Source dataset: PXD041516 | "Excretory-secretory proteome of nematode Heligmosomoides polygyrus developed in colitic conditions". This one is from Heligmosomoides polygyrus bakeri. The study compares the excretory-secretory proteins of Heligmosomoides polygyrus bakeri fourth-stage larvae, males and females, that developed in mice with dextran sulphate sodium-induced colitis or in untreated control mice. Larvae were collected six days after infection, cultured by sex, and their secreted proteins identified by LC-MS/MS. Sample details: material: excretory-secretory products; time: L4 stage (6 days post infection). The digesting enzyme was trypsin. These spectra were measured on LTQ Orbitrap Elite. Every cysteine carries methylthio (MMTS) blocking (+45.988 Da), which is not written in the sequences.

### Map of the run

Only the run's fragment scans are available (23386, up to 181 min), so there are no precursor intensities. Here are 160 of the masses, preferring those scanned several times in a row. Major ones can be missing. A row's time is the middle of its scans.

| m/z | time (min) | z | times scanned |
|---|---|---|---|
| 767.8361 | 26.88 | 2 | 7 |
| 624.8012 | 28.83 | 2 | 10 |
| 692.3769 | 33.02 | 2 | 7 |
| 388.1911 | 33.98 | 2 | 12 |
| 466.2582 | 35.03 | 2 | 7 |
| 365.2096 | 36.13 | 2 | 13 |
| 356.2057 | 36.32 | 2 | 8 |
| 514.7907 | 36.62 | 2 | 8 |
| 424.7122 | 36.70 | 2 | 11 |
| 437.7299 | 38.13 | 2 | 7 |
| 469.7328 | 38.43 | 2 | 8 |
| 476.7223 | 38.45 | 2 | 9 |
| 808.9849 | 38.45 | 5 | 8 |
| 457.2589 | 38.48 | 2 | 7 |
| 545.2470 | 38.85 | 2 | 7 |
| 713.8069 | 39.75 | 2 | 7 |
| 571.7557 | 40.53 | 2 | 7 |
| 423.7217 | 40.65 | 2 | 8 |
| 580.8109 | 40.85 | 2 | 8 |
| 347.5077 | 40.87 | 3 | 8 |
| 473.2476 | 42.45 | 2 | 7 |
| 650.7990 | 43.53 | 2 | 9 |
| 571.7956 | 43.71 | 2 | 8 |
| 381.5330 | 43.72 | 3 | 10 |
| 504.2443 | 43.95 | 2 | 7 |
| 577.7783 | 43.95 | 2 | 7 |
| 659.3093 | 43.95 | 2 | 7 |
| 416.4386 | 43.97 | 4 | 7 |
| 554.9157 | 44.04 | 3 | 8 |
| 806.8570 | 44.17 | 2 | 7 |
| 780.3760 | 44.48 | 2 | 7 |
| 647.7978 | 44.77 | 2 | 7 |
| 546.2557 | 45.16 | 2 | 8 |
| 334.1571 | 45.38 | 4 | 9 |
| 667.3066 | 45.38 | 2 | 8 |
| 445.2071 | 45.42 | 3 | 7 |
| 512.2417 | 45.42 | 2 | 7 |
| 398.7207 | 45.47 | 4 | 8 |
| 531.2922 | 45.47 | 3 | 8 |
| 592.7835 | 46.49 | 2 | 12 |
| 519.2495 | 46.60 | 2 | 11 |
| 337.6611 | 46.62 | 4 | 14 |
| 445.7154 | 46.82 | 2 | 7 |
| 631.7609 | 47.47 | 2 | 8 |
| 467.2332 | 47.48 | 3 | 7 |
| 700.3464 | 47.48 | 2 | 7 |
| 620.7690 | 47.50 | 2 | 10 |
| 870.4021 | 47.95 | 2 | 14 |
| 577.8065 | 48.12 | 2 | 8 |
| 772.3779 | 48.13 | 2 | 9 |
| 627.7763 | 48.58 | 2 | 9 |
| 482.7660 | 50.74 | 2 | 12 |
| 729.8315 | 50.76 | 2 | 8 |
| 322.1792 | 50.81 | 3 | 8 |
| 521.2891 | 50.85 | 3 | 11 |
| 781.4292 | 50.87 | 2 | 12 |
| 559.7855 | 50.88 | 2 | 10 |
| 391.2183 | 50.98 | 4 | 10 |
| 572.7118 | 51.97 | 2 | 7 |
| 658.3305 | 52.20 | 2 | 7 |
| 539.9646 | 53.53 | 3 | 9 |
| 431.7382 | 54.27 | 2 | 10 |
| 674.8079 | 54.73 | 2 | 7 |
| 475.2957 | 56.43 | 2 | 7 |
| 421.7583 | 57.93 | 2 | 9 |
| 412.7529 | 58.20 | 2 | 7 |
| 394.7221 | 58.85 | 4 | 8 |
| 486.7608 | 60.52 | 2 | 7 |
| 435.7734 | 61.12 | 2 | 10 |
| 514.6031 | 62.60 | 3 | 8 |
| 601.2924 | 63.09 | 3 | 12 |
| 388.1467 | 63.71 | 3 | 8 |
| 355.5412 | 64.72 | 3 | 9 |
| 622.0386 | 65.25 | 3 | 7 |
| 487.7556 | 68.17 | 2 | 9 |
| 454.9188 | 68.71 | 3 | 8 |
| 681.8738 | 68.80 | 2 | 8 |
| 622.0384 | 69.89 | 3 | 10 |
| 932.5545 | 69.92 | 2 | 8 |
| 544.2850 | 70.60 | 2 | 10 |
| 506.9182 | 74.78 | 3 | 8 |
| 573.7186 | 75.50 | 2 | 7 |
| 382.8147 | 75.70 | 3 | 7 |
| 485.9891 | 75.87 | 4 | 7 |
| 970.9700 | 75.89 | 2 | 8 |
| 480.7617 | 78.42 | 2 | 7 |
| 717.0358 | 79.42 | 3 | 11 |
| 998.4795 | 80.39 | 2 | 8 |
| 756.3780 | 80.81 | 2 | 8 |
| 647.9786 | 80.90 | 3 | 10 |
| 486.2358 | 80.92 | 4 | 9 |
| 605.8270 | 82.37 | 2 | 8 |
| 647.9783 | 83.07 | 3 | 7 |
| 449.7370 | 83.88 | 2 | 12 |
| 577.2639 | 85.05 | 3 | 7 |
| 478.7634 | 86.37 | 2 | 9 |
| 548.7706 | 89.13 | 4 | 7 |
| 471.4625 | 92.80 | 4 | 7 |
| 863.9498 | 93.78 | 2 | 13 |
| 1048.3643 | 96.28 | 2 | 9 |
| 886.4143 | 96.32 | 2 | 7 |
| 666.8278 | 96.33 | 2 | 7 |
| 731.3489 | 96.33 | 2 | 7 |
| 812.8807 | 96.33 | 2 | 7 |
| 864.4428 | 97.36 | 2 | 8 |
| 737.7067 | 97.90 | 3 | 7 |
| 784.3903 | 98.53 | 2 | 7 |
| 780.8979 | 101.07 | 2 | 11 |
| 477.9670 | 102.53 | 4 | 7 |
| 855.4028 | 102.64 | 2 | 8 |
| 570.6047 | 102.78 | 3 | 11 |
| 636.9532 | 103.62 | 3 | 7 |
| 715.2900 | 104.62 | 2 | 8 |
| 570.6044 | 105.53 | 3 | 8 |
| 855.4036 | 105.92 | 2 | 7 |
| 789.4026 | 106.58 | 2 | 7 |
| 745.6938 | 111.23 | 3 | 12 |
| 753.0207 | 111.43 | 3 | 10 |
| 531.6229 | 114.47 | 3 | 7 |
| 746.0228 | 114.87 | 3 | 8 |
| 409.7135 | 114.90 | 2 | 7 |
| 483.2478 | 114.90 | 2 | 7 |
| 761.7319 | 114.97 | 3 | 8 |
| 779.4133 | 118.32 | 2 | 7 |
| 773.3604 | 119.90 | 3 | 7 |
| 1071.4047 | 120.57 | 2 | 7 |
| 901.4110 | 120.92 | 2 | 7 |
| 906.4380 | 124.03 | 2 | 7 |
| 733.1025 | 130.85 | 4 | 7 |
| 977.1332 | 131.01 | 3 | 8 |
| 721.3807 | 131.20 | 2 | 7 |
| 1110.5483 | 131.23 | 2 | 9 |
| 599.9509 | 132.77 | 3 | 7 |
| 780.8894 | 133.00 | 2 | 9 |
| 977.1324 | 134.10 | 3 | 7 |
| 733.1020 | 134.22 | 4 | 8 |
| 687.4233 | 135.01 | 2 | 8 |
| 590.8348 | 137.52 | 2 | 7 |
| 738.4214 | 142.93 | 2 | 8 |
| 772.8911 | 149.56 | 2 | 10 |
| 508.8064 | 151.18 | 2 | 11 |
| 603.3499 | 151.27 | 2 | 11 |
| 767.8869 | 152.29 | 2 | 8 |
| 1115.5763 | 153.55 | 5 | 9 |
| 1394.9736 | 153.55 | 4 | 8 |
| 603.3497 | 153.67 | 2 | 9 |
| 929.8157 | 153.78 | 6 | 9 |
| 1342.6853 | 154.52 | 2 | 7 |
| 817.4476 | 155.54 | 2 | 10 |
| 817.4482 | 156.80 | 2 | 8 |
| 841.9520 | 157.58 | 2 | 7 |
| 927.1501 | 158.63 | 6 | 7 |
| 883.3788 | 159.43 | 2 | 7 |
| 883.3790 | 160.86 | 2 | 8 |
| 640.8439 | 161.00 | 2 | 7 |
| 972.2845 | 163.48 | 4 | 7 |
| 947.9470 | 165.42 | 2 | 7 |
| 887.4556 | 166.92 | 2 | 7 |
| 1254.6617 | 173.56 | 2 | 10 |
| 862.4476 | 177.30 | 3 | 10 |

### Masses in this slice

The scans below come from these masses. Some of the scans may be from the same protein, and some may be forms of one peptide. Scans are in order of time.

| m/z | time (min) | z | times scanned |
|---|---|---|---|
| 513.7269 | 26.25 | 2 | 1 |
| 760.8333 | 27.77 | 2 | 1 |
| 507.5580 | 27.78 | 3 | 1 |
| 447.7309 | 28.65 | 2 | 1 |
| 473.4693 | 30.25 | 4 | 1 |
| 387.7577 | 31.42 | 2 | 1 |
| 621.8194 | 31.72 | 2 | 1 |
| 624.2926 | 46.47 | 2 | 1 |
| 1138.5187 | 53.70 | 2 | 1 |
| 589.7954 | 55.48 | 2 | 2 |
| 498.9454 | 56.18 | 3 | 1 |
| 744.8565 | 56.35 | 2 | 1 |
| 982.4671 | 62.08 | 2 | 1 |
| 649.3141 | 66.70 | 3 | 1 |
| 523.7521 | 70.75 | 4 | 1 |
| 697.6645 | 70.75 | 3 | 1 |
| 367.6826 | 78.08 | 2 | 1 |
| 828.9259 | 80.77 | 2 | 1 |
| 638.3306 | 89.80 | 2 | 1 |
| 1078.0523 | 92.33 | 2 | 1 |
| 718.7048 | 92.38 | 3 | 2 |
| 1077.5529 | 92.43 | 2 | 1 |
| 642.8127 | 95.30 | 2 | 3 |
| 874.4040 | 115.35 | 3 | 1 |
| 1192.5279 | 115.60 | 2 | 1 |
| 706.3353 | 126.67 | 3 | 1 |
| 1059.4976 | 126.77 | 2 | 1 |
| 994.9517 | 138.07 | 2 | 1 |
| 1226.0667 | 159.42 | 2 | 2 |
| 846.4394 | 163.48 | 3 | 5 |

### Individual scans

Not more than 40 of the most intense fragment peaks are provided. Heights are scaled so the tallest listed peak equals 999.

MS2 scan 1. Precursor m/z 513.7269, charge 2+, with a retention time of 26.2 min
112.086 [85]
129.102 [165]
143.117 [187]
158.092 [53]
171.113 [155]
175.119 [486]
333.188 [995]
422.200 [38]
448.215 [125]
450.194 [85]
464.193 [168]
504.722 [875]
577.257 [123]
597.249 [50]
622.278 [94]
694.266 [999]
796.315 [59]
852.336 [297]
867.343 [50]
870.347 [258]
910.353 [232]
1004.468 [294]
Proposed peptides:
1. VAGAEEDASR and a sodium ion in place of a proton (+21.982 Da), position not fixed by the fragments (confidence 90%)
Peak assignments: y1 175.119; y3 333.188; y4 448.215; y5 577.257; y9^2+ 464.193; b2 171.113; b5 450.194; b7 694.266; b9 852.336; y1-NH3 158.092; y9-NH3 910.353; a2 143.117; a5 422.200; precursor-H2O^2+ 504.722; R-NH3 immonium 112.086

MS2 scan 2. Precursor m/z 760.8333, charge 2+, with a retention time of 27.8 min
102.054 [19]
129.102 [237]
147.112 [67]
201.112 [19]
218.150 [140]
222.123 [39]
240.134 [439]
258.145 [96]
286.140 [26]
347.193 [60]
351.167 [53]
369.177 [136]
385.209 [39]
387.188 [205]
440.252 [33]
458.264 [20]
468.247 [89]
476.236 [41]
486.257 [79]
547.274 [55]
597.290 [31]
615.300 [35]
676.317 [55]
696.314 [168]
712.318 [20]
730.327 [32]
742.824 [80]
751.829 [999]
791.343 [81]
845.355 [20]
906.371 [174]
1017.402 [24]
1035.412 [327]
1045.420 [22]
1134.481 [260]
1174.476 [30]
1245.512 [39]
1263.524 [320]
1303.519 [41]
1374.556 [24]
Proposed peptides:
1. EKEVEDDEAEEAK (confidence 99%)
Peak assignments: y1 147.112; y2 218.150; y3 347.193; y4 476.236; y5 547.274; y6 676.317; y7 791.343; y8 906.371; y9 1035.412; y10 1134.481; y11 1263.524; y12^2+ 696.314; b2 258.145; b3 387.188; b4 486.257; b5 615.300; b6 730.327; b7 845.355; b10 1174.476; b11 1303.519; b12 1374.556; y1-H2O 129.102; y9-H2O 1017.402; y11-H2O 1245.512; b2-H2O 240.134; b3-H2O 369.177; b4-H2O 468.247; b5-H2O 597.290; b6-H2O 712.318; a1 102.054; a4 458.264; precursor-H2O^2+ 751.829

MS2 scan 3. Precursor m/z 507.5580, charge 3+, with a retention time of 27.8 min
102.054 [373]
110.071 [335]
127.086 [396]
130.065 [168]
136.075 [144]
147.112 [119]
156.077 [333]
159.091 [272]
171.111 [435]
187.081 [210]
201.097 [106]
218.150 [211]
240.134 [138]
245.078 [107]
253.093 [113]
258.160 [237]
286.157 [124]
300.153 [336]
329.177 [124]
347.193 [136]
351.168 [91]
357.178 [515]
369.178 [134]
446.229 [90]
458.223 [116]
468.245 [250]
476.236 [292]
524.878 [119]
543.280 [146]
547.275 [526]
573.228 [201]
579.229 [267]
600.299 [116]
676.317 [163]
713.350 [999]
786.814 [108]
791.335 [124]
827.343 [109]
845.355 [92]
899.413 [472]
The same neutral mass as scan 2, in a different charge state and at about the same time. Recurring here: that scan's b7, y1, y2, y3, y4, y5 and y6.
Proposed peptides:
1. EKEVEDDEAEEAK (confidence 99%)
Peak assignments: y1 147.112; y2 218.150; y3 347.193; y4 476.236; y5 547.275; y6 676.317; b7 845.355; y4-H2O 458.223; b2-H2O 240.134; b3-H2O 369.178; b4-H2O 468.245; b7-H2O 827.343; b10-NH3^2+ 579.229; a1 102.054

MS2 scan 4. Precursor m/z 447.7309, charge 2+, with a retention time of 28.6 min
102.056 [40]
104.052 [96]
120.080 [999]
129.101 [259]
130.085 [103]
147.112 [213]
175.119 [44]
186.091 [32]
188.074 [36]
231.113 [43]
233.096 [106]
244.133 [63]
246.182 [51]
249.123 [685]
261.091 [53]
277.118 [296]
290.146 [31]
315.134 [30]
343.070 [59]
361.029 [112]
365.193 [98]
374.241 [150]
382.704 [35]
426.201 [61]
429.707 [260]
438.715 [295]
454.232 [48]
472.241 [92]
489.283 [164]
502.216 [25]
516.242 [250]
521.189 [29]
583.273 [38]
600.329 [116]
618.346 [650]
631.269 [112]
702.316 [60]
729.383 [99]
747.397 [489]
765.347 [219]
Proposed peptides:
1. FEEDKVK (confidence 98%)
Peak assignments: y1 147.112; y2 246.182; y5 618.346; y6 747.397; b2 277.118; b4 521.189; y1-H2O 129.101; y1-NH3 130.085; y5-H2O 600.329; y6-H2O 729.383; y6-H2O^2+ 365.193; b5-H2O 631.269; a2 249.123; internal EDKV 472.241; internal EEDK 502.216; E immonium 102.056; F immonium 120.080

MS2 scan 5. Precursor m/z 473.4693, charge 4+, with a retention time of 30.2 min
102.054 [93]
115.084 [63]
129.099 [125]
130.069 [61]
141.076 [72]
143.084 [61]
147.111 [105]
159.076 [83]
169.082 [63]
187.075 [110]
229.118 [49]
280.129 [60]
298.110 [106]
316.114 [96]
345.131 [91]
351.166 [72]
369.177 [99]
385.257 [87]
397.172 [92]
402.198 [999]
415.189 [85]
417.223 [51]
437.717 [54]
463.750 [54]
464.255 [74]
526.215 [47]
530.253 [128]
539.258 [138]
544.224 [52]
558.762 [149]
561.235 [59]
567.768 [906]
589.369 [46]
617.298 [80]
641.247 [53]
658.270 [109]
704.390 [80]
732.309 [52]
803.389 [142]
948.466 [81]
Proposed peptides:
1. EGEVENVGEDEDADKKK (confidence 99%)
Peak assignments: y1 147.111; y5 589.369; y6 704.390; y7^2+ 417.223; y8 948.466; y9^2+ 539.258; y10^2+ 567.768; y11^2+ 617.298; b2 187.075; b3 316.114; b4 415.189; b5 544.224; b6 658.270; y9-H2O^2+ 530.253; y10-H2O^2+ 558.762; b4-H2O 397.172; b5-H2O 526.215; b6-NH3 641.247; a1 102.054; a2 159.076; internal EV 229.118

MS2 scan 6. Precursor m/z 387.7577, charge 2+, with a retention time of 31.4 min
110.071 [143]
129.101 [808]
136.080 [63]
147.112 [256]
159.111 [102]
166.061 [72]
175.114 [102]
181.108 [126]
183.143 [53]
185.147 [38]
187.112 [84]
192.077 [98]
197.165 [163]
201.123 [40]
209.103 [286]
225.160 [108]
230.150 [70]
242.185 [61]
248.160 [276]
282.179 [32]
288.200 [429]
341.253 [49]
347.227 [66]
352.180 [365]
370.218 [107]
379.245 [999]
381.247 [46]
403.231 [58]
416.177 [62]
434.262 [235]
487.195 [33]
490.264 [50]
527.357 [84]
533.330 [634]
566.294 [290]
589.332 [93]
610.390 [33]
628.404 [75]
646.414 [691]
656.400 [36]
Proposed peptides:
1. KLVSVTK (confidence 99%)
Peak assignments: y1 147.112; y2 248.160; y3 347.227; y4 434.262; y5 533.330; y6 646.414; b2 242.185; b3 341.253; b5 527.357; b6 628.404; y1-H2O 129.101; y2-H2O 230.150; b2-NH3 225.160; b6-H2O 610.390; precursor-NH3^2+ 379.245; internal VT 201.123

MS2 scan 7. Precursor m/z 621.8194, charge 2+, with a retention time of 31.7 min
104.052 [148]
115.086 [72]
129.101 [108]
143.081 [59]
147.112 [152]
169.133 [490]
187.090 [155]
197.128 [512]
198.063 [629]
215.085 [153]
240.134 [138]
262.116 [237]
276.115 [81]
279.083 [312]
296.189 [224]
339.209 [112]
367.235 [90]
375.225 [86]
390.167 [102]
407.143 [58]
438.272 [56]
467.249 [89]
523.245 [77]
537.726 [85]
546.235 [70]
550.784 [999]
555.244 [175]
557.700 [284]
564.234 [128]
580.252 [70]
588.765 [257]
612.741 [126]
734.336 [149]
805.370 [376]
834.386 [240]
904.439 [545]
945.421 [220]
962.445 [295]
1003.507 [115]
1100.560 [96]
Proposed peptides:
1. AAPVVAQSENEK (confidence 99%)
Peak assignments: y1 147.112; y6 734.336; y7 805.370; y8 904.439; y9 1003.507; y10 1100.560; y10^2+ 550.784; b2 143.081; b3 240.134; b5 438.272; y1-H2O 129.101; a2 115.086; internal APVV 367.235

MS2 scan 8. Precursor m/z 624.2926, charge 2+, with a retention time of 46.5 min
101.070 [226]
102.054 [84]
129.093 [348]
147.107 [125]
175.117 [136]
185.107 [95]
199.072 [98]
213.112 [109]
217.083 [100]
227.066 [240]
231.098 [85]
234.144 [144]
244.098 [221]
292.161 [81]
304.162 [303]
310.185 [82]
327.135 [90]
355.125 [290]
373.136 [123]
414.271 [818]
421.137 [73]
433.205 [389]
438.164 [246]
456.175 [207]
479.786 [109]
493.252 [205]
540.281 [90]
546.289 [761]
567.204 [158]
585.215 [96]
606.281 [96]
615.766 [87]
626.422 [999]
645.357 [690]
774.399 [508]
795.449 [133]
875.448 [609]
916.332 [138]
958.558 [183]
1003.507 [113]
Proposed peptides:
1. EDQTEVLEER (confidence 99%)
Peak assignments: y1 175.117; y2 304.162; y3 433.205; y4 546.289; y5 645.357; y6 774.399; y7 875.448; y8 1003.507; b3 373.136; y8-H2O^2+ 493.252; b2-H2O 227.066; b3-H2O 355.125; b4-H2O 456.175; b5-H2O 585.215; a1 102.054; a2 217.083; internal TE 231.098; Q immonium 101.070

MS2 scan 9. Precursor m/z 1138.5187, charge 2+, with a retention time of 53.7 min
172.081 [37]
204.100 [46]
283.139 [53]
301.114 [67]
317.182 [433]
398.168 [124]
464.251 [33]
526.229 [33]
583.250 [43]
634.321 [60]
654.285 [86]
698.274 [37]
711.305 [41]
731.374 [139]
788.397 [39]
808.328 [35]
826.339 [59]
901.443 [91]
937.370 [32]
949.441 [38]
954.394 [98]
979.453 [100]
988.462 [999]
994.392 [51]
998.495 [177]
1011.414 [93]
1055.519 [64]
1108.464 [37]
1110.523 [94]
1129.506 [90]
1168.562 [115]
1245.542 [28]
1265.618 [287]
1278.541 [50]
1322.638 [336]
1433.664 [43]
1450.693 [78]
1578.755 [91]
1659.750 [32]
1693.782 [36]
Proposed peptides:
1. NGEPGQDGAQGPP(+15.99)GPP(+15.99)GPP(+15.99)GFP(+15.99)GK (confidence 75%)
Peak assignments: y3 317.182; y4 464.251; y6 634.321; y7 731.374; y8 788.397; y9 901.443; y10 998.495; y11 1055.519; y12 1168.562; y13 1265.618; y14 1322.638; y15 1450.693; y17 1578.755; y18 1693.782; y21^2+ 988.462; b3 301.114; b4 398.168; b6 583.250; b7 698.274; b9 826.339; b10 954.394; b11 1011.414; b12 1108.464; b14 1278.541; y15-NH3 1433.664; y21-H2O^2+ 979.453; b9-H2O 808.328; b10-NH3 937.370; b11-NH3 994.392; precursor-H2O^2+ 1129.506; internal PGQ 283.139; internal PGQDGA 526.229

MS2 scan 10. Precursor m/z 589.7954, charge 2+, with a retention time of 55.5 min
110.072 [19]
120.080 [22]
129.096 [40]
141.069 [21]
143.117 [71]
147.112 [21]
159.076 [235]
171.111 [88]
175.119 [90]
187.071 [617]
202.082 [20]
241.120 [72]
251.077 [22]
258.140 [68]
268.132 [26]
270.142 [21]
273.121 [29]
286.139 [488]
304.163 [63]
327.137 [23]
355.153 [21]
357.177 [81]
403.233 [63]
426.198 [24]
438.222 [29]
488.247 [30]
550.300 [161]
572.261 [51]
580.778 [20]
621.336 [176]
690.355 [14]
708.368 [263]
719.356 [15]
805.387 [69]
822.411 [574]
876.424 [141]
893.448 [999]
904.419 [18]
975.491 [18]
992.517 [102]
Proposed peptides:
1. DAVANSAFVER (confidence 99%)
Peak assignments: y1 175.119; y2 304.163; y3 403.233; y4 550.300; y5 621.336; y6 708.368; y7 822.411; y8 893.448; y9 992.517; b2 187.071; b3 286.139; b4 357.177; y6-H2O 690.355; y7-NH3 805.387; y8-NH3 876.424; y8-H2O^2+ 438.222; y9-NH3 975.491; y9-NH3^2+ 488.247; b3-H2O 268.132; a2 159.076; internal AV-CO 143.117; internal AV 171.111; internal NS 202.082; internal ANS 273.121; F immonium 120.080

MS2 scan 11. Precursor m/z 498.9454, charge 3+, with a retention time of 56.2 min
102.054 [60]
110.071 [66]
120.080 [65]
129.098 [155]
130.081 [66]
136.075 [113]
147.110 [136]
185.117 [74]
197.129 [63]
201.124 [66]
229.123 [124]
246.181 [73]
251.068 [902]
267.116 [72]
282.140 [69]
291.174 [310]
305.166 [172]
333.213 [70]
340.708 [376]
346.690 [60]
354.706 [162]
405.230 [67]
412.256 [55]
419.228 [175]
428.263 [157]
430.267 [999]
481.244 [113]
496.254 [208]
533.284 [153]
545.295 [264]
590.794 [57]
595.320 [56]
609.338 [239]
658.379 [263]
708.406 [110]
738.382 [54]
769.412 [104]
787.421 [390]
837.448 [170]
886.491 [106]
Proposed peptides:
1. TKHEIVEIDPSVK (confidence 99%)
Peak assignments: y2 246.181; y3 333.213; y4 430.267; y5 545.295; y6 658.379; y7 787.421; y8 886.491; b4 496.254; b5 609.338; b6 708.406; b6^2+ 354.706; b7 837.448; b7^2+ 419.228; b9^2+ 533.284; y4-H2O 412.256; y7-H2O 769.412; E immonium 102.054; H immonium 110.071

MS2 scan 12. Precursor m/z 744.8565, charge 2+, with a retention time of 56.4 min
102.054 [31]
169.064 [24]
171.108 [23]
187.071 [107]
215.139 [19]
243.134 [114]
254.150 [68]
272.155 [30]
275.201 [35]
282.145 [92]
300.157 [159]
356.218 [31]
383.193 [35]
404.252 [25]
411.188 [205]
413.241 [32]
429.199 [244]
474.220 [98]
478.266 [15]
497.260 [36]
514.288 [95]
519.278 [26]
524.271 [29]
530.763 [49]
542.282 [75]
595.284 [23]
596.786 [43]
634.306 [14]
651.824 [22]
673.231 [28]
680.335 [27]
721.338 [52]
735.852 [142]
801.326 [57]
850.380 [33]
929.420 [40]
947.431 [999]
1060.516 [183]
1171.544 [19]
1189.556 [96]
Proposed peptides:
1. EGLELPESDDEKK (confidence 99%)
Peak assignments: y3 404.252; y4 519.278; y5 634.306; y6 721.338; y7 850.380; y8 947.431; y8^2+ 474.220; y9 1060.516; y9^2+ 530.763; y10 1189.556; y10^2+ 595.284; y11^2+ 651.824; y12^2+ 680.335; b2 187.071; b3 300.157; b4 429.199; b5 542.282; y8-H2O 929.420; y10-H2O 1171.544; b3-H2O 282.145; b4-H2O 411.188; b5-H2O 524.271; a1 102.054; a5 514.288; precursor-H2O^2+ 735.852; internal LE-CO 215.139; internal LE 243.134; internal LEL 356.218; internal GLEL 413.241; internal PESDDE 673.231

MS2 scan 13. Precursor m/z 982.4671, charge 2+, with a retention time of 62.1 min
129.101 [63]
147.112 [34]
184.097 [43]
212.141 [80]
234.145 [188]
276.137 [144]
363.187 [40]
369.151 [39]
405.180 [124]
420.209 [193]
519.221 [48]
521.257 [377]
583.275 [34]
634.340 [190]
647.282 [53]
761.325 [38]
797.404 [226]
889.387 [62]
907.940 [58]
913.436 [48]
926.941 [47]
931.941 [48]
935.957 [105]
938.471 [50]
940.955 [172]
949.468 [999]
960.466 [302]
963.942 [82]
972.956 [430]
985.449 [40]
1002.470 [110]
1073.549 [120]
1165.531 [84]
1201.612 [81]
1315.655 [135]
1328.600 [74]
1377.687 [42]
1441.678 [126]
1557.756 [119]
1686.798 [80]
Proposed peptides:
1. M(+15.99)KENQNQIYYITGESK picked at isotope +2 (confidence 99%)
Peak assignments: y1 147.112; y2 234.145; y3 363.187; y4 420.209; y5 521.257; y6 634.340; y7 797.404; y8 960.466; y9 1073.549; y10 1201.612; y11 1315.655; y13 1557.756; y14 1686.798; b2 276.137; b3 405.180; b4 519.221; b5 647.282; b6 761.325; b7 889.387; b8 1002.470; b9 1165.531; b10 1328.600; b11 1441.678; y1-H2O 129.101; b2-CH4SO 212.141; b8-CH4SO 938.471; b8-NH3 985.449; b11-CH4SO 1377.687; precursor-CH4SO^2+ 949.468; precursor-NH3^2+ 972.956

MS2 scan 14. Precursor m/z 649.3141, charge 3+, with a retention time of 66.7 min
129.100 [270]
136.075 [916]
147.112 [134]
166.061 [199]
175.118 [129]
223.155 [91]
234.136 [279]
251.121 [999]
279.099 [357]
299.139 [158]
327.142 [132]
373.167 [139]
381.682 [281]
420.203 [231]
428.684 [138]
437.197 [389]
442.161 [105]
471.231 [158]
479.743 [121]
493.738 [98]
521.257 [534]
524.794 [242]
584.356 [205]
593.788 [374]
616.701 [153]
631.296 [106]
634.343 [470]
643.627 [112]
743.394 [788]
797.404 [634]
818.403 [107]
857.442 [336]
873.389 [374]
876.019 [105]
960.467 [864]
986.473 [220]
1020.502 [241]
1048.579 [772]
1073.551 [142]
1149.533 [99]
Proposed peptides:
1. MKENQNQIYYITGESK (confidence 99%)
Peak assignments: y1 147.112; y5 521.257; y6 634.343; y7 797.404; y8 960.467; y9 1073.551; b6^2+ 373.167; b7 873.389; b7^2+ 437.197; b8 986.473; b8^2+ 493.738; b9 1149.533; y1-H2O 129.100; b7-NH3^2+ 428.684; Y immonium 136.075

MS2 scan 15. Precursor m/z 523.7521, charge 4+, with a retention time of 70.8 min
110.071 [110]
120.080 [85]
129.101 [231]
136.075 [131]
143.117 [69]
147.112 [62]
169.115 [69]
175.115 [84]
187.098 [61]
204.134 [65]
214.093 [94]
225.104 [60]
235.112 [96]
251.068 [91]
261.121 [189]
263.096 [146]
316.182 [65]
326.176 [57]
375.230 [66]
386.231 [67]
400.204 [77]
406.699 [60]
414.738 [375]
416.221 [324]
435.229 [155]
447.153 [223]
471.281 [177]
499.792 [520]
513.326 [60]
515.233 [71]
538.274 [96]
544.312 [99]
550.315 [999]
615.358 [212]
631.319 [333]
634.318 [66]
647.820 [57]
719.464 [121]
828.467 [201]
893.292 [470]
Proposed peptides:
1. VYHDCNDVTGLGGVAKPGSR picked at isotope +1 (confidence 99%)
Peak assignments: y4 416.221; y5 544.312; y6 615.358; y8^2+ 386.231; y9 828.467; y9^2+ 414.738; y10^2+ 471.281; y11^2+ 499.792; y12^2+ 550.315; b3 400.204; b4 515.233; b7 893.292; b7^2+ 447.153; H immonium 110.071; Y immonium 136.075

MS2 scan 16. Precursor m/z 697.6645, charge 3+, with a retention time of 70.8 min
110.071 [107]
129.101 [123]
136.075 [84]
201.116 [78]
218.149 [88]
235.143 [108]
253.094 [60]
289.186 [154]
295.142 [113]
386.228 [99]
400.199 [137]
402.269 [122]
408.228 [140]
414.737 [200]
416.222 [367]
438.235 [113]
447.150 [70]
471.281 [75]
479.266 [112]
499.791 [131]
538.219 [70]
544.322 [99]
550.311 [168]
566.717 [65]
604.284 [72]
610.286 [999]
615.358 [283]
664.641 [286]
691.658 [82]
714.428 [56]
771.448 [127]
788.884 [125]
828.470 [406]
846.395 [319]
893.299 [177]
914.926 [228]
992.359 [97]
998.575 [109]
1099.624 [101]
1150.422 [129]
Proposed peptides:
1. VYHDCNDVTGLGGVAKPGSR (confidence 99%)
Peak assignments: y4 416.222; y5 544.322; y6 615.358; y7 714.428; y8 771.448; y8^2+ 386.228; y9 828.470; y9^2+ 414.737; y10^2+ 471.281; y11 998.575; y11^2+ 499.791; y12 1099.624; y12^2+ 550.311; y16^2+ 788.884; y17^2+ 846.395; y18^2+ 914.926; y18^3+ 610.286; y19^3+ 664.641; b3 400.199; b7 893.299; b7^2+ 447.150; b8 992.359; b10 1150.422; b10-H2O^2+ 566.717; a2 235.143; precursor-H2O^3+ 691.658; internal HD 253.094; H immonium 110.071; Y immonium 136.075

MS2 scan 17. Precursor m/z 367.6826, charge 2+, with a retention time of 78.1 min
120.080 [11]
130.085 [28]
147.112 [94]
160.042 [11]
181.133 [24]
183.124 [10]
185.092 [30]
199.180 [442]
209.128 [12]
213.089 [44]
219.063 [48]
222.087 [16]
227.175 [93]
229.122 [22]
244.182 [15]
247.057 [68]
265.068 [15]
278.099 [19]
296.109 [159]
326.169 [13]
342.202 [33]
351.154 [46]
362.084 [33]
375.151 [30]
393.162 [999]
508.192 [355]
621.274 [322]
Proposed peptides:
1. LIDTDTG (confidence 80%)
Peak assignments: y4 393.162; y5 508.192; y6 621.274; b2 227.175; b3 342.202; y4-H2O 375.151; a2 199.180

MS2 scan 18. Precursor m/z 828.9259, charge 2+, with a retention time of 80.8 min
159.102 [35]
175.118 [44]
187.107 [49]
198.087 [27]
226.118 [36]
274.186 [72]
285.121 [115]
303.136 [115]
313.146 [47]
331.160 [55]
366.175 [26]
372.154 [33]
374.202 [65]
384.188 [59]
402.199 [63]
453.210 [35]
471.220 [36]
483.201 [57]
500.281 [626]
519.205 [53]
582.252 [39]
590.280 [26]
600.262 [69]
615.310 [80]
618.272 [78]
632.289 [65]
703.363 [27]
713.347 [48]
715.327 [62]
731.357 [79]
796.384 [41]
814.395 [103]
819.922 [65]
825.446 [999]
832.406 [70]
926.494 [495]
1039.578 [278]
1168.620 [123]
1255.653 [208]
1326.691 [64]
Proposed peptides:
1. VSGSASELTPIDPEVR (confidence 99%)
Peak assignments: y1 175.118; y2 274.186; y4 500.281; y5 615.310; y7 825.446; y8 926.494; y9 1039.578; y10 1168.620; y11 1255.653; y12 1326.691; b2 187.107; b4 331.160; b5 402.199; b7 618.272; b8 731.357; b9 832.406; b3-H2O 226.118; b5-H2O 384.188; b6-H2O 471.220; b7-H2O 600.262; b8-H2O 713.347; b9-H2O 814.395; a5 374.202; a7 590.280; a8 703.363; precursor-H2O^2+ 819.922

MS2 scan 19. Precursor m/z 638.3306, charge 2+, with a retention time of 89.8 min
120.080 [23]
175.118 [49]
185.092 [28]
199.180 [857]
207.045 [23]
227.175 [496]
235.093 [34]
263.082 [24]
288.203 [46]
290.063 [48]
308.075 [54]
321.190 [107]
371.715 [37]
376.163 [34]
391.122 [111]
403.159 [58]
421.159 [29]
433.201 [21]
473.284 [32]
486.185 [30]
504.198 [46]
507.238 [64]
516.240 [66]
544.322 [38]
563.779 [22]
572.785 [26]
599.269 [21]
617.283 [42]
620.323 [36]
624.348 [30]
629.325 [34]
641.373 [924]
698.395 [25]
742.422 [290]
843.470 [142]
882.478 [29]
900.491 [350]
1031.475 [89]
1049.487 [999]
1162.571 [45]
Proposed peptides:
1. LLCGTTPAANIR (confidence 99%)
Peak assignments: y1 175.118; y2 288.203; y4 473.284; y5 544.322; y6 641.373; y6^2+ 321.190; y7 742.422; y7^2+ 371.715; y8 843.470; y9 900.491; y10 1049.487; y11 1162.571; b2 227.175; y6-NH3 624.348; y9-H2O 882.478; y10-H2O 1031.475; y11-H2O^2+ 572.785; b6-H2O 617.283; a2 199.180; precursor-H2O^2+ 629.325; internal CGT-H2O 290.063; internal CGT 308.075; internal LCGT 421.159

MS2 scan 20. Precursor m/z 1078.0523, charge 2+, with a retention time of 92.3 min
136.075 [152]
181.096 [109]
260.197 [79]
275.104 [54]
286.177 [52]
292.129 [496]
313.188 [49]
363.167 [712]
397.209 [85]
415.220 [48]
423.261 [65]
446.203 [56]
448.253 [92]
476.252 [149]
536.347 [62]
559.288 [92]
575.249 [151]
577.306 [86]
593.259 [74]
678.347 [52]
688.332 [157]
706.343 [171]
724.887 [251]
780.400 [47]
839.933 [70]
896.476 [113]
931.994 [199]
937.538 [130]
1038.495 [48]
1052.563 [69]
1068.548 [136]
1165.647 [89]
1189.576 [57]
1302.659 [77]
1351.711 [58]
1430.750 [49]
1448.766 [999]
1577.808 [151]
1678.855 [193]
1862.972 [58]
Proposed peptides:
1. YQALTEPGELDTGKDLYIK picked at isotope +1 (confidence 99%)
Peak assignments: y2 260.197; y3 423.261; y4 536.347; y8 937.538; y9 1052.563; y10 1165.647; y12 1351.711; y13 1448.766; y13^2+ 724.887; y14 1577.808; y15 1678.855; y15^2+ 839.933; y16^2+ 896.476; y17 1862.972; y17^2+ 931.994; b2 292.129; b3 363.167; b4 476.252; b6 706.343; y13-H2O 1430.750; y14-H2O^2+ 780.400; b2-NH3 275.104; b5-H2O 559.288; b6-H2O 688.332; a4 448.253; a6 678.347; precursor-H2O^2+ 1068.548; internal ALT 286.177; internal QAL 313.188; internal PGEL 397.209; internal ALTE 415.220; Y immonium 136.075

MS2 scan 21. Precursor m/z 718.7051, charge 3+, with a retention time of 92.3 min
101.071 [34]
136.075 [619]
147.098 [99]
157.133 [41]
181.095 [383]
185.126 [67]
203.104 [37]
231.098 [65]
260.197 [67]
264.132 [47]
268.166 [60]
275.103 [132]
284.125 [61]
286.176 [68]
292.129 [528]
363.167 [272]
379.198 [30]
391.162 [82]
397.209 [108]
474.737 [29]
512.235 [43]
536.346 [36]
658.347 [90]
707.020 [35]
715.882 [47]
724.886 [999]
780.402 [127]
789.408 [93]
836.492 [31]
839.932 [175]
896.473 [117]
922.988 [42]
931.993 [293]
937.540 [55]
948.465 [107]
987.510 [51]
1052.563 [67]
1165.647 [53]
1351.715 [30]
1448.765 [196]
Proposed peptides:
1. YQALTEPGELDTGKDLYIK (confidence 99%)
Peak assignments: y2 260.197; y4 536.346; y7 836.492; y8 937.540; y9 1052.563; y10 1165.647; y12 1351.715; y13 1448.765; y13^2+ 724.886; y14^2+ 789.408; y15^2+ 839.932; y16^2+ 896.473; y17^2+ 931.993; b2 292.129; b3 363.167; y13-H2O^2+ 715.882; y14-H2O^2+ 780.402; y17-H2O^2+ 922.988; y18-NH3^2+ 987.510; b2-NH3 275.103; a2 264.132; internal TE-CO 203.104; internal TE 231.098; internal ALT-H2O 268.166; internal EPG 284.125; internal ALT 286.176; internal PGEL 397.209; internal PGELD 512.235; Q immonium 101.071; Y immonium 136.075

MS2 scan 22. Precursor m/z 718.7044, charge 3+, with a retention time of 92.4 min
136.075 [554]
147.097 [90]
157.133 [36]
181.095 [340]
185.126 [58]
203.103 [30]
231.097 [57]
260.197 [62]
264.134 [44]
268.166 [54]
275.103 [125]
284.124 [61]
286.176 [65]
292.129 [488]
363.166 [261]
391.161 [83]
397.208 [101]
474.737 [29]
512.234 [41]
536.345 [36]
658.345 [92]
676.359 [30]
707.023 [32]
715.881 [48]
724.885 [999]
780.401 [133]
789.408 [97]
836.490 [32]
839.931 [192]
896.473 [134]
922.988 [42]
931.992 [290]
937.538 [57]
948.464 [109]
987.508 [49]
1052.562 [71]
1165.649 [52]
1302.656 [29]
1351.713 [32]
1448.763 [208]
Same precursor as scan 21 and at about the same time. Recurring here: that scan's y10, y12, y13, y13^2+, y14^2+, y15^2+, y16^2+ and y17^2+.
Proposed peptides:
1. YQALTEPGELDTGKDLYIK (confidence 99%)
Peak assignments: y2 260.197; y4 536.345; y7 836.490; y8 937.538; y9 1052.562; y10 1165.649; y12 1351.713; y12^2+ 676.359; y13 1448.763; y13^2+ 724.885; y14^2+ 789.408; y15^2+ 839.931; y16^2+ 896.473; y17^2+ 931.992; b2 292.129; b3 363.166; y13-H2O^2+ 715.881; y14-H2O^2+ 780.401; y17-H2O^2+ 922.988; y18-NH3^2+ 987.508; b2-NH3 275.103; a2 264.134; internal TE-CO 203.103; internal TE 231.097; internal ALT-H2O 268.166; internal EPG 284.124; internal ALT 286.176; internal PGEL 397.208; internal PGELD 512.234; Y immonium 136.075

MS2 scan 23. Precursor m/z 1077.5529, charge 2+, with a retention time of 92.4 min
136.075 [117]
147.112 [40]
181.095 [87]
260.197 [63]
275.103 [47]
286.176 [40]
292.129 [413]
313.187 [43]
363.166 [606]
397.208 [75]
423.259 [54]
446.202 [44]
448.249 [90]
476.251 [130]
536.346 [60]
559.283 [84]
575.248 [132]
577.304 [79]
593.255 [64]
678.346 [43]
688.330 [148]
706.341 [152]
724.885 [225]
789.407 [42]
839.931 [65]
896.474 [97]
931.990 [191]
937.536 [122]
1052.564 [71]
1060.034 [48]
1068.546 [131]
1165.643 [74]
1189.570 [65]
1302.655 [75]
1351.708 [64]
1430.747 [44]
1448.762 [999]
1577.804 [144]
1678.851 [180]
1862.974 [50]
The same neutral mass as scan 22, in a different charge state and at about the same time. Shared peaks include scan 22's y10, y12, y13, y13^2+, y14^2+, y15^2+, y16^2+ and y17^2+.
Proposed peptides:
1. YQALTEPGELDTGKDLYIK (confidence 99%)
Peak assignments: y1 147.112; y2 260.197; y3 423.259; y4 536.346; y8 937.536; y9 1052.564; y10 1165.643; y12 1351.708; y13 1448.762; y13^2+ 724.885; y14 1577.804; y14^2+ 789.407; y15 1678.851; y15^2+ 839.931; y16^2+ 896.474; y17 1862.974; y17^2+ 931.990; b2 292.129; b3 363.166; b4 476.251; b5 577.304; b6 706.341; y13-H2O 1430.747; b2-NH3 275.103; b5-H2O 559.283; b6-H2O 688.330; a6 678.346; precursor-H2O^2+ 1068.546; internal ALT 286.176; internal QAL 313.187; internal PGEL 397.208; Y immonium 136.075

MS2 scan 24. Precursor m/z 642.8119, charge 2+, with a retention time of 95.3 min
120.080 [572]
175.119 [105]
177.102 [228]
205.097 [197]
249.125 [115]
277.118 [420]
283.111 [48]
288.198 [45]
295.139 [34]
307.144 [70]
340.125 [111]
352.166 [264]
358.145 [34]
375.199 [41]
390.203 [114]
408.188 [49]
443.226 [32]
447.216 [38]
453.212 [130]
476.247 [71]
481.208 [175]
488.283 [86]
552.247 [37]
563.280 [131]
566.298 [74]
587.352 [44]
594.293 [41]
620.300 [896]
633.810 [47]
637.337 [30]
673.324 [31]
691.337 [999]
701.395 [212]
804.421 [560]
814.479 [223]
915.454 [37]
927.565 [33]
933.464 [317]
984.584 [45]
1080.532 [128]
Proposed peptides:
1. GFFELAGSTAER (confidence 99%)
Peak assignments: y1 175.119; y3 375.199; y4 476.247; y5 563.280; y6 620.300; y7 691.337; y8 804.421; y9 933.464; y10 1080.532; b2 205.097; b3 352.166; b4 481.208; b5 594.293; y7-H2O 673.324; y9-H2O 915.454; a2 177.102; a4 453.212; a5 566.298; precursor-H2O^2+ 633.810; internal FE-CO 249.125; internal FE 277.118; internal FEL 390.203; F immonium 120.080

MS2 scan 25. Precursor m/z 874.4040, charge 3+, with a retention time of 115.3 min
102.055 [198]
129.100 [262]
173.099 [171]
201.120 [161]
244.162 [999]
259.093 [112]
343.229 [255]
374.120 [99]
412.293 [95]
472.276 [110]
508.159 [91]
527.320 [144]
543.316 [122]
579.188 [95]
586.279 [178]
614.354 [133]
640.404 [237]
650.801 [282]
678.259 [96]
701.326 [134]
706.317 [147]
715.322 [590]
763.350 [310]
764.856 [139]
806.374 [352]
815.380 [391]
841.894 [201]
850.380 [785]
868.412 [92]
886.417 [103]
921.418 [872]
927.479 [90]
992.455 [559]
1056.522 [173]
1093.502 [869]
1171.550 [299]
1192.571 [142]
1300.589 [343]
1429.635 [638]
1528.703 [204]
Proposed peptides:
1. KLGLDIGDDEDEEVTAASCAAEVPK (confidence 99%)
Peak assignments: y4 472.276; y5 543.316; y6 614.354; y7 763.350; y8 850.380; y9 921.418; y10 992.455; y11 1093.502; y12 1192.571; b4 412.293; b5 527.320; b6 640.404; b9 927.479; b10 1056.522; b11 1171.550; b11^2+ 586.279; b12 1300.589; b12^2+ 650.801; b13 1429.635; b13^2+ 715.322; b14 1528.703; b14^2+ 764.856; b15^2+ 815.380; b17^2+ 886.417; b13-H2O^2+ 706.317; b15-H2O^2+ 806.374; b16-H2O^2+ 841.894; internal EE 259.093; internal EDE 374.120; E immonium 102.055

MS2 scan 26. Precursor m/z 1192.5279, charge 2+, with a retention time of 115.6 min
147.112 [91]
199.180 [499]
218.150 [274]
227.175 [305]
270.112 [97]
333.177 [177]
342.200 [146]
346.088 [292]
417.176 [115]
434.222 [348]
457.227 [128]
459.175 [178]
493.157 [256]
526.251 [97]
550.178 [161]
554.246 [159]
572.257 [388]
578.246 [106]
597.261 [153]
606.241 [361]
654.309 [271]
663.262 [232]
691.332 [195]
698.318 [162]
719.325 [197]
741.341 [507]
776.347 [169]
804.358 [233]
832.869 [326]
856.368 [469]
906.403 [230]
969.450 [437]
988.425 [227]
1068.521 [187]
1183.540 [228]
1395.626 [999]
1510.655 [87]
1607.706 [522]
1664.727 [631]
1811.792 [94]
Proposed peptides:
1. LIDDDFGPDPDDVLDSGYTDAK picked at isotope +1 (confidence 99%)
Peak assignments: y1 147.112; y2 218.150; y3 333.177; y4 434.222; y6 654.309; y7 741.341; y8 856.368; y9 969.450; y10 1068.521; y11 1183.540; y13 1395.626; y13^2+ 698.318; y14 1510.655; y15 1607.706; y15^2+ 804.358; y16 1664.727; y16^2+ 832.869; y17 1811.792; y17^2+ 906.403; b2 227.175; b3 342.200; b4 457.227; b5 572.257; b6 719.325; b7 776.347; b9 988.425; b5-H2O 554.246; a2 199.180; a6 691.332; internal DDD 346.088; internal DFGP 417.176; internal IDDD 459.175; internal DDDF 493.157

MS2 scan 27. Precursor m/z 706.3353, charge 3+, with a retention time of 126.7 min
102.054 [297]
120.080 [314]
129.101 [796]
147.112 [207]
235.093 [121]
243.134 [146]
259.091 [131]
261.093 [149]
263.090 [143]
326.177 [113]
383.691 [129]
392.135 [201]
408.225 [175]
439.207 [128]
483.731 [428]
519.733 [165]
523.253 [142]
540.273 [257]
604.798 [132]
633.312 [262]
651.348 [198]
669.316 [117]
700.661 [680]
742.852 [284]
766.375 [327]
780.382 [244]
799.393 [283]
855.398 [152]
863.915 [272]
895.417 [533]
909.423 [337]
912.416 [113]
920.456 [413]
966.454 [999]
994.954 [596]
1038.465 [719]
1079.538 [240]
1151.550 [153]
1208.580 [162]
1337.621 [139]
Proposed peptides:
1. KCLELFEEIAEDKDNFK (confidence 99%)
Peak assignments: y1 147.112; y3 408.225; y4 523.253; y5 651.348; y5^2+ 326.177; y6 766.375; y6^2+ 383.691; y7 895.417; y8 966.454; y8^2+ 483.731; y9 1079.538; y9^2+ 540.273; y10 1208.580; y10^2+ 604.798; y11 1337.621; y11^2+ 669.316; y12^2+ 742.852; y13^2+ 799.393; y14^2+ 863.915; y15^2+ 920.456; y16^2+ 994.954; b5 633.312; b6 780.382; b7 909.423; b8 1038.465; b8^2+ 519.733; b9 1151.550; b14^2+ 855.398; b15^2+ 912.416; y1-H2O 129.101; y7-H2O^2+ 439.207; precursor-NH3^3+ 700.661; internal CL-CO 235.093; internal LE 243.134; internal EE 259.091; internal CL 263.090; internal CLE 392.135; E immonium 102.054; F immonium 120.080

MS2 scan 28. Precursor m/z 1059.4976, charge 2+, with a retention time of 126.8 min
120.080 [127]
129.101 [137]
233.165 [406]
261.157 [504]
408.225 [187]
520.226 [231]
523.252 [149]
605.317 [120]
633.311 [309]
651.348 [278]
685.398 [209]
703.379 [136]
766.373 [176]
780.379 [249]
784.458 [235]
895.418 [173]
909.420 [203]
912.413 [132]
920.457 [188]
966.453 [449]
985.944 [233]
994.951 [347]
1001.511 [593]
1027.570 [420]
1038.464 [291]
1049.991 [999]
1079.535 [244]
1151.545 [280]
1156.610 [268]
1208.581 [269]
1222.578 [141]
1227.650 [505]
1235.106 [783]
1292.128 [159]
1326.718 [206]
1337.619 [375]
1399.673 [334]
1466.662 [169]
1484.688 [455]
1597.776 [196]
Proposed peptides:
1. KCLELFEEIAEDKDNFK picked at isotope +1 (confidence 99%)
Peak assignments: y3 408.225; y4 523.252; y5 651.348; y6 766.373; y7 895.418; y8 966.453; y9 1079.535; y10 1208.581; y11 1337.619; y12 1484.688; y13 1597.776; y15^2+ 920.457; y16^2+ 994.951; b4 520.226; b5 633.311; b6 780.379; b7 909.420; b8 1038.464; b9 1151.545; b10 1222.578; b12 1466.662; b15^2+ 912.413; b16^2+ 985.944; y1-H2O 129.101; a5 605.317; precursor-H2O^2+ 1049.991; F immonium 120.080

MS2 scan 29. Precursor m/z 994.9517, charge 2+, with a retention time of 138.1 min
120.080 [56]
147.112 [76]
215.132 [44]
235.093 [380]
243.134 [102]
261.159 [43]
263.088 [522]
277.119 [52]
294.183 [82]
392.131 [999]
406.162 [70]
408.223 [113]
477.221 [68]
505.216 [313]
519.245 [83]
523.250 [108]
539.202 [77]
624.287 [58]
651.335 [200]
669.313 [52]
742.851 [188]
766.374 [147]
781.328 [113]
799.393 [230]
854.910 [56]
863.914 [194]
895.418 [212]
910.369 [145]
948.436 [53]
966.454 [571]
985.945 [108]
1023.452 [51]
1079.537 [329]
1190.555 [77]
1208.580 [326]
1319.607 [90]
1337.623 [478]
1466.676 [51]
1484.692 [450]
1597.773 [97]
Compared with scan 27, the neutral mass is about 128.10 Da lighter. Shared peaks include that scan's y8, y9, y10, y11, y11^2+, y12^2+, y13^2+ and y14^2+. Moved by the same mass: scan 27's b5 to 505.216 (b4 here), b7 to 781.328 (b6 here), b8 to 910.369 (b7 here), b9 to 1023.452 (b8 here).
Proposed peptides:
1. CLELFEEIAEDKDNFK (confidence 99%)
Peak assignments: y1 147.112; y2 294.183; y3 408.223; y4 523.250; y6 766.374; y7 895.418; y8 966.454; y9 1079.537; y10 1208.580; y11 1337.623; y11^2+ 669.313; y12 1484.692; y12^2+ 742.851; y13 1597.773; y13^2+ 799.393; y14^2+ 863.914; b2 263.088; b3 392.131; b4 505.216; b6 781.328; b7 910.369; b8 1023.452; y8-H2O 948.436; y11-H2O 1319.607; y14-H2O^2+ 854.910; a2 235.093; a4 477.221; precursor-H2O^2+ 985.945; internal LE 243.134; internal LF 261.159; internal FE 277.119; internal FEE 406.162; internal ELFE 519.245; F immonium 120.080

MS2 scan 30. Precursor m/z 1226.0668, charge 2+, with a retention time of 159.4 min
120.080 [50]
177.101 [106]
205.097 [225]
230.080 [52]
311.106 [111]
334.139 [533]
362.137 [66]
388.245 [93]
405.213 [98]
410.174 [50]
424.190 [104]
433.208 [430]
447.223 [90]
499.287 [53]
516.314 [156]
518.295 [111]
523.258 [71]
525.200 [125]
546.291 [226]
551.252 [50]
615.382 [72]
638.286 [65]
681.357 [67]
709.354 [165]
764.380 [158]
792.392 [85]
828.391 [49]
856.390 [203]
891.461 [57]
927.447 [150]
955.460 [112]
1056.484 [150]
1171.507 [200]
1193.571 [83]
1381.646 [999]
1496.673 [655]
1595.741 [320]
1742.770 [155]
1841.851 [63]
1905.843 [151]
Proposed peptides:
1. GFEVLYM(+15.99)VDPIDEYCVQQLK (confidence 99%)
Peak assignments: y4 516.314; y5 615.382; y6 764.380; y7 927.447; y8 1056.484; y9 1171.507; y11 1381.646; y12 1496.673; y13 1595.741; y14 1742.770; y15 1905.843; b2 205.097; b3 334.139; b4 433.208; b5 546.291; b6 709.354; b7 856.390; b8 955.460; y4-NH3 499.287; y15-CH4SO 1841.851; b7-CH4SO 792.392; b8-CH4SO 891.461; a2 177.101; a4 405.213; a5 518.295; a6 681.357; a7 828.391; internal YM(+15.99) 311.106; internal M(+15.99)VD 362.137; internal YM(+15.99)V 410.174; internal LYM(+15.99) 424.190; internal VLYM(+15.99) 523.258; internal YM(+15.99)VD 525.200; F immonium 120.080

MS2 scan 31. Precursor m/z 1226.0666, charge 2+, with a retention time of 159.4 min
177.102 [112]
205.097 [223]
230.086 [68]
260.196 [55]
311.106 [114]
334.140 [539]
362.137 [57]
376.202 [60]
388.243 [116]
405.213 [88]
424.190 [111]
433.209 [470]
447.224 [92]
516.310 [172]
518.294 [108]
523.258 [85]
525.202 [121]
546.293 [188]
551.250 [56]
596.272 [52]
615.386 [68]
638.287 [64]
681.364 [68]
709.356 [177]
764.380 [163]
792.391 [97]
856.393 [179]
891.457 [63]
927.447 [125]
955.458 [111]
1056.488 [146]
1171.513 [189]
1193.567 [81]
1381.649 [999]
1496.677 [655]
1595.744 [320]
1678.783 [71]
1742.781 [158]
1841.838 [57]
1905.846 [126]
The same precursor as scan 30 and at about the same time. Shared peaks include scan 30's y7, y8, y9, y11, y12, y13, y14 and y15.
Proposed peptides:
1. GFEVLYM(+15.99)VDPIDEYCVQQLK (confidence 99%)
Peak assignments: y2 260.196; y4 516.310; y5 615.386; y6 764.380; y7 927.447; y8 1056.488; y9 1171.513; y11 1381.649; y12 1496.677; y13 1595.744; y14 1742.781; y15 1905.846; b2 205.097; b3 334.140; b4 433.209; b5 546.293; b6 709.356; b7 856.393; b8 955.458; y14-CH4SO 1678.783; y15-CH4SO 1841.838; b7-CH4SO 792.391; b8-CH4SO 891.457; a2 177.102; a4 405.213; a5 518.294; a6 681.364; internal YM(+15.99) 311.106; internal M(+15.99)VD 362.137; internal LYM(+15.99) 424.190; internal VLYM(+15.99) 523.258; internal YM(+15.99)VD 525.202

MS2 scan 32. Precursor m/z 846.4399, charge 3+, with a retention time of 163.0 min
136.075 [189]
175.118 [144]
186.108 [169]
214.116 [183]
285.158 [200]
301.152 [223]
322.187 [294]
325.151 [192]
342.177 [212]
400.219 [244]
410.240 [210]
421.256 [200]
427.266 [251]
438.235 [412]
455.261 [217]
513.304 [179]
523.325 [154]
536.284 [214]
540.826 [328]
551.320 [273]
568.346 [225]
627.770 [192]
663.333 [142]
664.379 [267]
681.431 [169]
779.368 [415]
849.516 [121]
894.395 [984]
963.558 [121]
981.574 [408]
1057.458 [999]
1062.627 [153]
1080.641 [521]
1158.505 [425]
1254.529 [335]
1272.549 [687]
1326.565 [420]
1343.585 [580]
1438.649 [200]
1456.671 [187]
Proposed peptides: no peptide assigned
Seems to contain ions of: LGNGLLLSVNVLANTYDNEDVFR (3+), giving y1 175.118; b3 285.158; y2 322.187; b4 342.177; y3 421.256; b5 455.261; y4 536.284; b6 568.346; b7 681.431; y6 779.368; y7 894.395; b10 981.574; y8 1057.458; b11 1080.641; y9 1158.505; y10 1272.549; y11 1343.585; y12 1456.671

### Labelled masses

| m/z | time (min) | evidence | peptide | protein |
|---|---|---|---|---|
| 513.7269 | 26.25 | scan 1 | VAGAEEDASR and a sodium ion in place of a proton (+21.982 Da), position not fixed by the fragments | Heat shock protein 90 (A0A183FL08) |
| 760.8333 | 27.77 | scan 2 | EKEVEDDEAEEAK | Heat shock protein 90 (A0A183FL08) |
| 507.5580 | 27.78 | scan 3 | EKEVEDDEAEEAK | Heat shock protein 90 (A0A183FL08) |
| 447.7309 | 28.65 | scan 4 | FEEDKVK | Heat shock protein 90 (A0A183FL08) |
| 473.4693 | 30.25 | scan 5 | EGEVENVGEDEDADKKK | Heat shock protein 90 (A0A183FL08) |
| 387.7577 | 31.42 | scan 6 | KLVSVTK | Heat shock protein 90 (A0A183FL08) |
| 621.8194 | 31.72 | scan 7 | AAPVVAQSENEK | Caldesmon (A0A3P7ZNB5) |
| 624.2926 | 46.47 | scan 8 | EDQTEVLEER | Heat shock protein 90 (A0A183FL08) |
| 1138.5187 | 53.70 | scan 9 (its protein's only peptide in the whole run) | NGEPGQDGAQGPP(+15.99)GPP(+15.99)GPP(+15.99)GFP(+15.99)GK (uncertain) | Collagen triple helix repeat protein (A0A183F6N3), if the peptide is right (rests on one peptide) |
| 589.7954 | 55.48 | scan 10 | DAVANSAFVER | Heat shock protein 90 (A0A183FL08) |
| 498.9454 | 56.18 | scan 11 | TKHEIVEIDPSVK | Caldesmon (A0A3P7ZNB5) |
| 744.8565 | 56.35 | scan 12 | EGLELPESDDEKK | Heat shock protein 90 (A0A183FL08) |
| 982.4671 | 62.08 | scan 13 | M(+15.99)KENQNQIYYITGESK picked at isotope +2 | Heat shock protein 90 (A0A183FL08) |
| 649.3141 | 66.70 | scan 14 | MKENQNQIYYITGESK | Heat shock protein 90 (A0A183FL08) |
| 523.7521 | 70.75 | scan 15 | VYHDCNDVTGLGGVAKPGSR picked at isotope +1 | Transthyretin-like family protein (A0A183G4U9) |
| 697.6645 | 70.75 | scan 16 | VYHDCNDVTGLGGVAKPGSR | Transthyretin-like family protein (A0A183G4U9) |
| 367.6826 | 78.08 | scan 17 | LIDTDTG (uncertain) | Transthyretin-like family protein (A0A183G4U9), if the peptide is right |
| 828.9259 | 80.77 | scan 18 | VSGSASELTPIDPEVR | Transthyretin-like family protein (A0A183GBK8) |
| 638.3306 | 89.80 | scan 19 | LLCGTTPAANIR | Transthyretin-like family protein (A0A183G4U9) |
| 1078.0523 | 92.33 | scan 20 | YQALTEPGELDTGKDLYIK picked at isotope +1 | Heat shock protein 90 (A0A183FL08) |
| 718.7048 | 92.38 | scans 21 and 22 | YQALTEPGELDTGKDLYIK | Heat shock protein 90 (A0A183FL08) |
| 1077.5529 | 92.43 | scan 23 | YQALTEPGELDTGKDLYIK | Heat shock protein 90 (A0A183FL08) |
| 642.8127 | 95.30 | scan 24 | GFFELAGSTAER | Transthyretin-like family protein (A0A183GBK8) |
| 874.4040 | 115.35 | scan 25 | KLGLDIGDDEDEEVTAASCAAEVPK | Heat shock protein 90 (A0A183FL08) |
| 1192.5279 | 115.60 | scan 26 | LIDDDFGPDPDDVLDSGYTDAK picked at isotope +1 | Transthyretin-like family protein (A0A183GBK8) |
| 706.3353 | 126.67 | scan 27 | KCLELFEEIAEDKDNFK | Heat shock protein 90 (A0A183FL08) |
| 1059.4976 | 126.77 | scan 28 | KCLELFEEIAEDKDNFK picked at isotope +1 | Heat shock protein 90 (A0A183FL08) |
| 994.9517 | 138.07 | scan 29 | CLELFEEIAEDKDNFK | Heat shock protein 90 (A0A183FL08) |
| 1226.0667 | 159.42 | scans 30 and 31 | GFEVLYM(+15.99)VDPIDEYCVQQLK | Heat shock protein 90 (A0A183FL08) |
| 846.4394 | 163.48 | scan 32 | unassigned | - |

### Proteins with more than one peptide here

- Scans 1, 2, 3, 4, 5, 6, 8, 10, 12, 13, 14, 20, 21, 22, 23, 25, 27, 28, 29, 30 and 31: 14 peptides of Heat shock protein 90 (HPBE_LOCUS7885, A0A183FL08). These scans cover residues 54-72, 185-194, 220-232, 237-253, 398-414, 463-489, 494-513, 519-538, 540-546 and 672-706 of its 711 residues.
- Scans 7 and 11: 2 peptides of Caldesmon (HPBE_LOCUS12363, A0A3P7ZNB5). These scans cover residues 330-341 and 543-555 of its 614 residues.
- Scans 15, 16 and 19: 2 peptides of Transthyretin-like family protein (HPBE_LOCUS16577, A0A183G4U9). These scans cover residues 28-39 and 84-103 of its 145 residues. Scan 17 may belong here too.
- Scans 18, 24 and 26: 3 peptides of Transthyretin-like family protein (HPBE_LOCUS19492, A0A183GBK8). These scans cover residues 70-85 and 131-164 of its 191 residues.